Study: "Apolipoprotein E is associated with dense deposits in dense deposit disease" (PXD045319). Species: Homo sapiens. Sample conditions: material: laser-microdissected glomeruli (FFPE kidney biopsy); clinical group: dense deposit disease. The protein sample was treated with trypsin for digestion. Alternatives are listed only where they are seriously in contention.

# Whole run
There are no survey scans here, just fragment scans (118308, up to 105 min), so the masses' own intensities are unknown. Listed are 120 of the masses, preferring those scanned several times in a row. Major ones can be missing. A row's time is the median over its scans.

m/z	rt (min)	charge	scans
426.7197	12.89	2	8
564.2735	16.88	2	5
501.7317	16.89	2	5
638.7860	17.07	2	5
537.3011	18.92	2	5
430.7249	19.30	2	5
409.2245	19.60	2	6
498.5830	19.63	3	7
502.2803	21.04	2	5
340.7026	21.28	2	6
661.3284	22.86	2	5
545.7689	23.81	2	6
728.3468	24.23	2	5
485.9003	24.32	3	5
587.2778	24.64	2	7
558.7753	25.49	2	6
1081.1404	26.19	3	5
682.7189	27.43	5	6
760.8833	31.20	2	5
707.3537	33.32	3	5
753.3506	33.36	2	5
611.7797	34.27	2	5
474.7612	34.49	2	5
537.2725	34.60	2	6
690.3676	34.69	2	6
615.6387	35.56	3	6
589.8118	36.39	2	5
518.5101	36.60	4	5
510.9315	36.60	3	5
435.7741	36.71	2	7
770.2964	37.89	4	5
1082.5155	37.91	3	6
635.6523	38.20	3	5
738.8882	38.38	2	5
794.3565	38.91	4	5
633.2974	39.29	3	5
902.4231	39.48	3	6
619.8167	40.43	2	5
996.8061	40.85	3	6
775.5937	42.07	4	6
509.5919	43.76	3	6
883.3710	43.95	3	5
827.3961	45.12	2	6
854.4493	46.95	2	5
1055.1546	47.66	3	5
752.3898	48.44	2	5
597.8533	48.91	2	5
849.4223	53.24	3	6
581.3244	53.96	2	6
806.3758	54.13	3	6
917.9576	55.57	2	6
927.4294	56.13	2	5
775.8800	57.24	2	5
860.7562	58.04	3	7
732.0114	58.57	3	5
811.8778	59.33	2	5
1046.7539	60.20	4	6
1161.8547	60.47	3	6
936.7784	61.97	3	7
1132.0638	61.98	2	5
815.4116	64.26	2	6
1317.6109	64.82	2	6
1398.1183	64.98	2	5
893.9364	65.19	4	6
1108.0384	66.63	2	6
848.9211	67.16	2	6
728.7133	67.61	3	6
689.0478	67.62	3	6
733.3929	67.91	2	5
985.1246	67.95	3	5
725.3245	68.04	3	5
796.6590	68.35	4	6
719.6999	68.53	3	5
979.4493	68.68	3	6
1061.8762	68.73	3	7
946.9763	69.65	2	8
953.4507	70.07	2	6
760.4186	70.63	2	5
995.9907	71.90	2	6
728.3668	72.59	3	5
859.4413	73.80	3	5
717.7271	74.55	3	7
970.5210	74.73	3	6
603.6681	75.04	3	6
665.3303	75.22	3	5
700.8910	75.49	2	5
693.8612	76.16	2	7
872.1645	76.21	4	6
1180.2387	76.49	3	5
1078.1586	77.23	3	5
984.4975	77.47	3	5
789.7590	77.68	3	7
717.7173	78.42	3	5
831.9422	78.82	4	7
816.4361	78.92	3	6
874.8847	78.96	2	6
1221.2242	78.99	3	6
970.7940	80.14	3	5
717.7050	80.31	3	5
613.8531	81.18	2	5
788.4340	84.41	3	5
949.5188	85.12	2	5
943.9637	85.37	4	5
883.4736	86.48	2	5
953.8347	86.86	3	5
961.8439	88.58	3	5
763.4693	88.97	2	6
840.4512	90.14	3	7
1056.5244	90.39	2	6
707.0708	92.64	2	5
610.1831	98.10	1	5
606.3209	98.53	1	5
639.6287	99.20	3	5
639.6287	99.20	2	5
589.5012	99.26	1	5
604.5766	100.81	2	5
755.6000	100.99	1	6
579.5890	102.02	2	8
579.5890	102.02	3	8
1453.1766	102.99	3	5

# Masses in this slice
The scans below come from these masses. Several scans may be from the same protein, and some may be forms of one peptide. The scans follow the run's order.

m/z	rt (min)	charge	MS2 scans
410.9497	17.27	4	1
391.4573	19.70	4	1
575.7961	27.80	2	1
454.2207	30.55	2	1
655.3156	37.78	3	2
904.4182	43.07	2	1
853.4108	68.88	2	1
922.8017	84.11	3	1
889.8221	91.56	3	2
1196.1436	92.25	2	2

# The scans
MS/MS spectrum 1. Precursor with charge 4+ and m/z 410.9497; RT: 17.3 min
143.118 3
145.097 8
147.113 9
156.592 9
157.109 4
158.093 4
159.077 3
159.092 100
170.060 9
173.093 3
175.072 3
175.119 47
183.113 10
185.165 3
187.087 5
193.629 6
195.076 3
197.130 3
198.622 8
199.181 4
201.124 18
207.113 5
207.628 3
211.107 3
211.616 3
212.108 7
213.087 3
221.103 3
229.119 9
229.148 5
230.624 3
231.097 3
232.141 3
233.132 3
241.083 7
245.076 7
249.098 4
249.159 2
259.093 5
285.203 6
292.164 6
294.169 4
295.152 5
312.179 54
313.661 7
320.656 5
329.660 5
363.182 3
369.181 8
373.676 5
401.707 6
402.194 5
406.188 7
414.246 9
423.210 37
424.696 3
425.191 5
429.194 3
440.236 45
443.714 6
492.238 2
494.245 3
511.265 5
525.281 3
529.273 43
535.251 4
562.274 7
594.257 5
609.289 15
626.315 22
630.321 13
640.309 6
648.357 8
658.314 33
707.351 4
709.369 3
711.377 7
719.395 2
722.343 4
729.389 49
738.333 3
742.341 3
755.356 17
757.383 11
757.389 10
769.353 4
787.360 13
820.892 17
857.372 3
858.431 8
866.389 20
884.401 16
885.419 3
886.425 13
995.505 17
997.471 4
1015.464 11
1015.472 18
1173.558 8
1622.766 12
Call: RKEDEVEEWQHR
Posterior probability: 99%
Ion assignments:
156.59 y2^2
157.11 y1-H2O
158.09 y1-NH3
159.09 W immonium
175.12 y1
198.62 b3-H2O^2
201.12 int. EV-CO
207.63 b3^2
211.11 int. EV-H2O
212.11 y3-NH3^2
229.12 int. EV
231.10 int. EE-CO
241.08 int. EE-H2O
245.08 int. ED
259.09 int. EE
285.20 b2
294.17 y2-H2O
295.15 y2-NH3
312.18 y2
313.66 y4^2
320.66 b5-H2O^2
329.66 b5^2
369.18 y5-H2O^2
414.25 b3
423.21 y3-NH3
440.24 y3
443.71 b7^2
492.24 y7^2
511.27 b4-H2O
529.27 b4
609.29 y4-NH3
626.32 y4
630.32 a5
640.31 b5-H2O
658.31 b5
729.39 a6
738.33 y5-NH3
755.36 y5
757.38 b6
820.89 precursor^2
858.43 a7
866.39 y6-H2O
884.40 y6
886.43 b7
1015.47 b8

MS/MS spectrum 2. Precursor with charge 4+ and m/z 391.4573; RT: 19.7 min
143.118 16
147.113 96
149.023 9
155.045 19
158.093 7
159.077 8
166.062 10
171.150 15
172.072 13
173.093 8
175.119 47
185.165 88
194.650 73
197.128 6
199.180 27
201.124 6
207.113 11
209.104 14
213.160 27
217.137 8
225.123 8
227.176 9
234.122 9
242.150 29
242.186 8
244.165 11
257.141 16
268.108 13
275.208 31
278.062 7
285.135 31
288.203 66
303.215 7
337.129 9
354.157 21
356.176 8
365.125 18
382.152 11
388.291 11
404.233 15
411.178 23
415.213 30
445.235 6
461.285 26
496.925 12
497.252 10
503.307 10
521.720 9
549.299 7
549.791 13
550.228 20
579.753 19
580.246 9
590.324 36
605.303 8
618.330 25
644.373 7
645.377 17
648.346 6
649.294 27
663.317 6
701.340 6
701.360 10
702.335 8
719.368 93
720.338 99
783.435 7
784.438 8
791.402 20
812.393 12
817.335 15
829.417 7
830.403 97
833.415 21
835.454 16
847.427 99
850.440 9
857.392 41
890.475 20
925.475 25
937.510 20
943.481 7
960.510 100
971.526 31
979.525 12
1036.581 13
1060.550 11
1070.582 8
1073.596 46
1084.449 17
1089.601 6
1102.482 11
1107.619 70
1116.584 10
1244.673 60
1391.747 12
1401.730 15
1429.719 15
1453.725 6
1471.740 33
Call: GNFHAVYRDDLKK
Posterior probability: 99%
Ion assignments:
147.11 y1
155.05 b2-NH3
172.07 b2
194.65 y3^2
275.21 y2
388.29 y3
579.75 b10-NH3^2
937.51 y7
1036.58 y8
1089.60 y9-H2O
1107.62 y9
1244.67 y10
1391.75 y11
Probable second peptide in the scan: VLLQEEGTRK [z=3] - b2 213.16, y2 303.22, y4 461.29, y5 590.32, y6 719.37, y7 847.43, y8 960.51, y9 1073.60

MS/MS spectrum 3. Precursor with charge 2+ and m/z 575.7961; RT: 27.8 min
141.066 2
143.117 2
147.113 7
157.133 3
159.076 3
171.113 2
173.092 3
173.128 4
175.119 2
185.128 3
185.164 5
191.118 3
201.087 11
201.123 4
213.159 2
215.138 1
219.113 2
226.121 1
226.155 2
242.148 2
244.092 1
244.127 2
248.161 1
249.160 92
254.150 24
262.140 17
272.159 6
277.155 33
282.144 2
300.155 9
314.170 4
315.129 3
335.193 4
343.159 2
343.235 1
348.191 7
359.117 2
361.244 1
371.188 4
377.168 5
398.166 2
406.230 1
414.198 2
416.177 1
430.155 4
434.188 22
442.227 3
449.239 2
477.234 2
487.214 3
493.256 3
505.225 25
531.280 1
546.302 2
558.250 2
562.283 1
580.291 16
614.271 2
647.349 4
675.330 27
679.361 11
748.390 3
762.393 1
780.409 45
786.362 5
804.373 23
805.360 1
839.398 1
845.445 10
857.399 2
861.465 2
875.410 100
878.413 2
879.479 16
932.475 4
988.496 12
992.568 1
Call: AFSPTTVNTGR
Posterior probability: 75%
Ion assignments:
175.12 y1
191.12 a2
219.11 b2
531.28 y10-H2O^2
546.30 y5
647.35 y6
748.39 y7
845.45 y8
932.48 y9
Probable second peptide in the scan: YLAEVAAGDDK [z=2] - y1 147.11, y2 262.14, b2 277.16, b3 348.19, y3 377.17, y4 434.19, b4 477.23, y5 505.23, y7 675.33, y8 804.37, y9 875.41, y10 988.50

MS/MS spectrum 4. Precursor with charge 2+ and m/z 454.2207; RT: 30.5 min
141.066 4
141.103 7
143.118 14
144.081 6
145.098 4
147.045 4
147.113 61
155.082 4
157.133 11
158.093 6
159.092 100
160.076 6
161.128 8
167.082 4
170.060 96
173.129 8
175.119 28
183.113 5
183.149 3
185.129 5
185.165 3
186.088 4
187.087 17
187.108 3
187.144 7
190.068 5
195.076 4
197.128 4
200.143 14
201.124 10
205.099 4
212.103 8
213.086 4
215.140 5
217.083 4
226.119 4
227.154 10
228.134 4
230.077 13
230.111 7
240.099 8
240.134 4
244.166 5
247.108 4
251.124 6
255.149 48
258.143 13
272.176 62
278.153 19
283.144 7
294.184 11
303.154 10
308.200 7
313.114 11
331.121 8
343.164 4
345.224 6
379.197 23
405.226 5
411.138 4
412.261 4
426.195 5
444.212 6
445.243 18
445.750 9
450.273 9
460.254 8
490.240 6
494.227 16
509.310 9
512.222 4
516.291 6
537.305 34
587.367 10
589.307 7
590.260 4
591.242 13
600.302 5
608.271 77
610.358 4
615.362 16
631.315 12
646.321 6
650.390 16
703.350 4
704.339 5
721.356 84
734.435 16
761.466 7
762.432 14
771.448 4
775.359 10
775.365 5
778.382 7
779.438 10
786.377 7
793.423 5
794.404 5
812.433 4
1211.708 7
Call: WINDTMK
Posterior probability: 99%
Ion assignments:
147.11 y1
159.09 W immonium
272.18 a2
278.15 y2
343.16 int. IND
379.20 y3
444.21 int. INDT
494.23 y4
590.26 y5-H2O
591.24 y5-NH3
608.27 y5
703.35 y6-H2O
721.36 y6

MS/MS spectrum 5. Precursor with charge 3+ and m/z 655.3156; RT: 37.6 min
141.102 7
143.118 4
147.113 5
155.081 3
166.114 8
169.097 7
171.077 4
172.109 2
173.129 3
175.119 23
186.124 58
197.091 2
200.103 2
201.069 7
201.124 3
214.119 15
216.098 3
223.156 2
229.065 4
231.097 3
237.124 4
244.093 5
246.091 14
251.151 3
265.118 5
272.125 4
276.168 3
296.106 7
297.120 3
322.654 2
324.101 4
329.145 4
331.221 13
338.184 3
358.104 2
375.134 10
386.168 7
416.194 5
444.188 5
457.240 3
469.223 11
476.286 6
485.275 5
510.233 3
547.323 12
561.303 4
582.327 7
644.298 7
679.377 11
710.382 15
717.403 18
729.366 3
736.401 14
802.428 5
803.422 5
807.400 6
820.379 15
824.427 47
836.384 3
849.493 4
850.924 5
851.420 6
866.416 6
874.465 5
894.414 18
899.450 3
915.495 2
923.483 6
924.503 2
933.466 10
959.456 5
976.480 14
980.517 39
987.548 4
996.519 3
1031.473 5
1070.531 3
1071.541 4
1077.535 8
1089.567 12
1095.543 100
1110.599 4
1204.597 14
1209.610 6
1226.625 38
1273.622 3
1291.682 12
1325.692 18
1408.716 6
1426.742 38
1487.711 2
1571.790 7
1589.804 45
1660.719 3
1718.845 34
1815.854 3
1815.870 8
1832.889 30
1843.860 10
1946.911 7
Call: MNEYTVHLGSDTLGDRR
Posterior probability: 99%
Ion assignments:
166.11 y2^2
175.12 y1
229.07 b2-NH3
246.09 b2
331.22 y2
338.18 int. TVH
358.10 b3-NH3
375.13 b3
717.40 y6
850.92 y15-H2O^2
851.42 y15-NH3^2
959.46 y9-NH3
976.48 y9
1089.57 y10
1226.63 y11
1325.69 y12
1426.74 y13
1571.79 y14-H2O
1589.80 y14
1718.85 y15
1815.85 y16-NH3
1832.89 y16
Probable second peptide in the scan: NVDGVNYASITR [z=2] - b2 214.12, y2 276.17, b3 329.15, b4 386.17, y4 476.29, y5 547.32, y6 710.38, y7 824.43, y9 980.52, y10 1095.54

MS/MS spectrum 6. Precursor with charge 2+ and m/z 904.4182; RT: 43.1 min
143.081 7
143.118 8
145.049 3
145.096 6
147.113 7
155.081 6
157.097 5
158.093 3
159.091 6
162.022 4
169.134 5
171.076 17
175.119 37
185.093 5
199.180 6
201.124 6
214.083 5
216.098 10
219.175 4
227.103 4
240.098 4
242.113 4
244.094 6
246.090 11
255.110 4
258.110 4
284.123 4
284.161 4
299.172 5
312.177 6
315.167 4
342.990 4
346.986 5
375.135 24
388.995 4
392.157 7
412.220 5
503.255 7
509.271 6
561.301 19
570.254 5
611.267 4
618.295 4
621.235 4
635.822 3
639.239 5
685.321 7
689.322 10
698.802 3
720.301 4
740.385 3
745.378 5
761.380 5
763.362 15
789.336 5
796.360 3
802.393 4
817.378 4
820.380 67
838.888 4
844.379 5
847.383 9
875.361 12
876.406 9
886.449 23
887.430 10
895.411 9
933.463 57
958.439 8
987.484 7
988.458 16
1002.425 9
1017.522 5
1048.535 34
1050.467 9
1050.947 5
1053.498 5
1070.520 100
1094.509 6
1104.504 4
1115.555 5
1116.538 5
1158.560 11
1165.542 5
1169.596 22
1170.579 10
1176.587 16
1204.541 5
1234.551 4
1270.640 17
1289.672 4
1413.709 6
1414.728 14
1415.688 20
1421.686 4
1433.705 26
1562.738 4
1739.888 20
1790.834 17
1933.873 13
Against scan 5, the neutral mass is about 156.10 Da lighter. Shared peaks include that scan's b2, b3 and y1. Moved by the same mass: that scan's y6 to 561.30 (y5 here), y9 to 820.38 (y8 here), y10 to 933.46 (y9 here), y11 to 1070.52 (y10 here), y12 to 1169.60 (y11 here).
Call: MNEYTVHLGSDTLGDR
Posterior probability: 99%
Ion assignments:
158.09 y1-NH3
175.12 y1
201.12 int. TV
216.10 int. NE-CO
244.09 int. NE
246.09 b2
375.14 b3
561.30 y5
621.24 b5-H2O
635.82 y12^2
639.24 b5
720.30 b6-H2O
763.36 y7
820.38 y8
838.89 y15^2
847.38 a7
875.36 b7
895.41 precursor-H2O^2
933.46 y9
988.46 b8
1053.50 y10-NH3
1070.52 y10
1169.60 y11
1270.64 y12
1415.69 y13-H2O
1433.71 y13
1562.74 y14

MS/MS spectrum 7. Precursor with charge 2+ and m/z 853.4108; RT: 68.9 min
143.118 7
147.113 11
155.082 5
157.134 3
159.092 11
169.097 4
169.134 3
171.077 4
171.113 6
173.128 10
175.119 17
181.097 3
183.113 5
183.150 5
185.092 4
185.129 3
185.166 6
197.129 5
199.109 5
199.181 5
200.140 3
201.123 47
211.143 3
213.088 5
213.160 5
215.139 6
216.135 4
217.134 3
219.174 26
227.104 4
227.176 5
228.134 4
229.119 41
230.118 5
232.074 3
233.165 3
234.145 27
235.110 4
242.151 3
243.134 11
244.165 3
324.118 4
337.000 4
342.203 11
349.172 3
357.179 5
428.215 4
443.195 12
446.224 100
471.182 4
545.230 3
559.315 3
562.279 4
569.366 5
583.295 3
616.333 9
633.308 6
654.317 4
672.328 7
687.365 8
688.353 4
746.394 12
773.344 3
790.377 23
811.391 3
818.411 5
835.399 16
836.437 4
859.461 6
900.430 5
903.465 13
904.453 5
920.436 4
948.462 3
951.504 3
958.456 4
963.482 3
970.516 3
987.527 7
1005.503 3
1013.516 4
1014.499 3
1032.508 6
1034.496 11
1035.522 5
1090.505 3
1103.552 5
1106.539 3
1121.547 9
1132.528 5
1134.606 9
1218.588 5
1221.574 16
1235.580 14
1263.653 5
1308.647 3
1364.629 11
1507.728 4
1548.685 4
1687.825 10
Call: DLLENSMLCAGIPDSK
Posterior probability: 99%
Ion assignments:
143.12 int. GI-CO
147.11 y1
171.11 int. GI
183.15 int. IP-CO
185.09 int. PD-CO
199.18 int. LL-CO
201.12 a2
211.14 int. IP
213.09 int. PD
215.14 int. LE-CO
216.14 y2-H2O
227.18 int. LL
229.12 b2
232.07 int. CAG
234.15 y2
242.15 int. AGI
243.13 int. LE
342.20 b3
349.17 y3
357.18 int. LEN
428.22 y4-H2O
446.22 y4
559.32 y5
616.33 y6
654.32 b6-H2O
672.33 b6
687.37 y7
773.34 y8-NH3
790.38 y8
903.47 y9
1034.50 y10
1090.51 b10
1121.55 y11
1235.58 y12
1364.63 y13

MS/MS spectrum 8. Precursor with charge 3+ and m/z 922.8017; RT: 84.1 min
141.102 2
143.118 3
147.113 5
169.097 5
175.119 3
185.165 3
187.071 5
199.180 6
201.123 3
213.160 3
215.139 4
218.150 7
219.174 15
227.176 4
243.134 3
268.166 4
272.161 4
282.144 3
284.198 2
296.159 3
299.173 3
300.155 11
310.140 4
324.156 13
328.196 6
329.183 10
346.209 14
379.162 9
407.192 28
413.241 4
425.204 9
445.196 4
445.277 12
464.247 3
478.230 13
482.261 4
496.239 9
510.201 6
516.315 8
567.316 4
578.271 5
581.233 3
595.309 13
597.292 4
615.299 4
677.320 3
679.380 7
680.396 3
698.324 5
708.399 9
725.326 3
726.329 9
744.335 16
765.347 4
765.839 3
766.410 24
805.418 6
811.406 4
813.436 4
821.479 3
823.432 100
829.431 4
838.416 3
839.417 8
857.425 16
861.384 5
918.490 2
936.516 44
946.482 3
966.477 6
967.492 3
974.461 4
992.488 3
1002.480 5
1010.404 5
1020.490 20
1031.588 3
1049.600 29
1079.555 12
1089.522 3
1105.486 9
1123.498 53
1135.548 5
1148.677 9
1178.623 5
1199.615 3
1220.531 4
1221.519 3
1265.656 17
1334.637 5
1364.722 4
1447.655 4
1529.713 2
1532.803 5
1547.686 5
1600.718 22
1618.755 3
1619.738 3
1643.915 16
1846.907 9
Call: EGILSDEIYCPPETAVLLGSYAVQAK
Posterior probability: 99%
Ion assignments:
147.11 y1
185.17 int. VL-CO
187.07 b2
199.18 int. IL-CO
201.12 y2-NH3
213.16 int. VL
215.14 int. EI-CO
218.15 y2
227.18 int. IL
243.13 int. EI
272.16 a3
282.14 b3-H2O
284.20 int. GIL
299.17 int. AVQ
300.16 b3
324.16 int. PPE
328.20 y3-H2O
329.18 y3-NH3
346.21 y3
379.16 int. GSYA
413.24 b4
425.20 int. PPET
445.20 int. LSDE
445.28 y4
482.26 b5-H2O
496.24 int. PPETA
516.32 y5
595.31 int. PPETAV
597.29 b6-H2O
615.30 b6
679.38 y6
726.33 b7-H2O
744.34 b7
766.41 y7
805.42 y8-H2O
823.43 y8
829.43 a8
839.42 b8-H2O
857.43 b8
936.52 y9
946.48 y18-H2O^2
992.49 a9
1002.48 b9-H2O
1020.49 b9
1031.59 y10-H2O
1049.60 y10
1105.49 b10-H2O
1123.50 b10
1148.68 y11
1547.69 b14
1600.72 b15-H2O
1643.92 y16

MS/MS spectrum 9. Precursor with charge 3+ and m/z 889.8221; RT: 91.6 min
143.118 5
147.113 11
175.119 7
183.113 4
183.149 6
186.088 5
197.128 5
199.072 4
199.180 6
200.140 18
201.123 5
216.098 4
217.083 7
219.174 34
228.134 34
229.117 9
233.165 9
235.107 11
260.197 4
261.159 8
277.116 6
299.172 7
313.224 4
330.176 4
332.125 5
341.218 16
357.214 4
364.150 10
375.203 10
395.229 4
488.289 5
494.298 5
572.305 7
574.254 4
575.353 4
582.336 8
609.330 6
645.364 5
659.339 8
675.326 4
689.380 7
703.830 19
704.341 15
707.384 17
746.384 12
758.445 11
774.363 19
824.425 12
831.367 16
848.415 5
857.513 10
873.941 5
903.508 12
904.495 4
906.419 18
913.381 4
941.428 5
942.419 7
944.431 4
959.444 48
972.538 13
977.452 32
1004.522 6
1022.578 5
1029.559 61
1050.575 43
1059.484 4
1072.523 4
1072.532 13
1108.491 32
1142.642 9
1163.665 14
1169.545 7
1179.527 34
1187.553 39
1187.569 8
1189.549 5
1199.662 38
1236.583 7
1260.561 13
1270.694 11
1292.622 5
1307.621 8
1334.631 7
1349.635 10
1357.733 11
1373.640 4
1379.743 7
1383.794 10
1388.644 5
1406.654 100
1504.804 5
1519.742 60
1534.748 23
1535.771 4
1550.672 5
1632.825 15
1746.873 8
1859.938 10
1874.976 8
Call: LQQHSIPVFIFSAGIGDVLEEVIR
Posterior probability: 99%
Ion assignments:
175.12 y1
216.10 int. SAG
228.13 int. GIG
299.17 int. AGIG
582.34 b10^2
645.36 y5
689.38 b6-H2O
707.38 b6
758.45 y6
857.51 y7
903.51 b8
972.54 y8
1022.58 a9
1029.56 y9
1050.58 b9
1142.64 y10
1163.67 b10
1199.66 y11
1270.69 y12
1357.73 y13
1379.74 b12-H2O
1504.80 y14

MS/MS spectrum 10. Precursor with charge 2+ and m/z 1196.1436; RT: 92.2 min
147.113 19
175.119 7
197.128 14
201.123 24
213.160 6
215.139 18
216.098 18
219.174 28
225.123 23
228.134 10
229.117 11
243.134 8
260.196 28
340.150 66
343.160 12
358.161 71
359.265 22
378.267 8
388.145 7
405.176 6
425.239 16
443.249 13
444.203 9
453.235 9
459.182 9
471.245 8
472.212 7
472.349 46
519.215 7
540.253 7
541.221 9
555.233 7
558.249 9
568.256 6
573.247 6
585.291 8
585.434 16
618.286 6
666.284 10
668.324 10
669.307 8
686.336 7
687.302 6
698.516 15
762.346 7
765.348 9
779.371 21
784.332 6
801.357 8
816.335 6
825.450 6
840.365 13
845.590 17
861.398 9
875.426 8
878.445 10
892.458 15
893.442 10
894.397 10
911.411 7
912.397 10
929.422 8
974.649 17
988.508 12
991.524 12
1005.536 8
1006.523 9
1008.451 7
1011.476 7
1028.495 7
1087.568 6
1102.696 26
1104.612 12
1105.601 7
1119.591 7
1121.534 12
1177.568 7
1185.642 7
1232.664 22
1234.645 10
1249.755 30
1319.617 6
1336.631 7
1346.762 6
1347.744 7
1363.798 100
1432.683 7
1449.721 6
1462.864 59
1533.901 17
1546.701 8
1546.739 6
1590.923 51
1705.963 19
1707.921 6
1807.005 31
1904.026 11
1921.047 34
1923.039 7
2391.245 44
Call: ELDINTDGAVNFQEFLILVIK
Posterior probability: 99%
Ion assignments:
147.11 y1
201.12 int. LD-CO
213.16 int. LV
215.14 a2
216.10 int. NT
225.12 b2-H2O
228.13 int. IN
229.12 int. LD
243.13 b2
260.20 y2
340.15 b3-H2O
343.16 int. DIN
358.16 b3
359.27 y3
388.15 int. NTDG
405.18 int. FQE
443.25 a4
453.24 b4-H2O
471.25 b4
472.35 y4
568.26 b5-NH3
585.29 b5
585.43 y5
668.32 b6-H2O
669.31 b6-NH3
686.34 b6
698.52 y6
784.33 b7-NH3
801.36 b7
845.59 y7
911.41 b9-H2O
912.40 b9-NH3
929.42 b9
1028.50 b10
1102.70 y9
1249.76 y10
1346.76 y11-NH3
1363.80 y11
1462.86 y12
1533.90 y13
1546.70 b14
1590.92 y14
1705.96 y15
1807.01 y16
1904.03 y17-NH3
1921.05 y17

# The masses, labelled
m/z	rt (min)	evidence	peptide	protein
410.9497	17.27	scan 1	RKEDEVEEWQHR	EZR
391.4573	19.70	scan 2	GNFHAVYRDDLKK	S100A8
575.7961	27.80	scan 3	AFSPTTVNTGR (uncertain)	SEC61A1, if the peptide is right
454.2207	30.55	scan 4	WINDTMK	KLK7
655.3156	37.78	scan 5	MNEYTVHLGSDTLGDRR	KLK7
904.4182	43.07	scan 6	MNEYTVHLGSDTLGDR	KLK7
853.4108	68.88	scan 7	DLLENSMLCAGIPDSK	KLK7
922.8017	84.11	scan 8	EGILSDEIYCPPETAVLLGSYAVQAK	EZR
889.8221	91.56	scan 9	LQQHSIPVFIFSAGIGDVLEEVIR	NT5C3A
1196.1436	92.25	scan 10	ELDINTDGAVNFQEFLILVIK	S100A8

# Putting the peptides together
- Scans 1 and 8: 2 peptides of Ezrin (EZR, P15311). These scans cover residues 108-133 and 437-448 of its 586 residues.
- Scans 2 and 10: 2 peptides of Protein S100-A8 (S100A8, P05109). These scans cover residues 24-36 and 57-77 of its 93 residues.
- Scans 4, 5, 6 and 7: 4 peptides of Kallikrein-7 (KLK7, P49862). These scans cover residues 73-89, 182-197 and 244-250 of its 253 residues.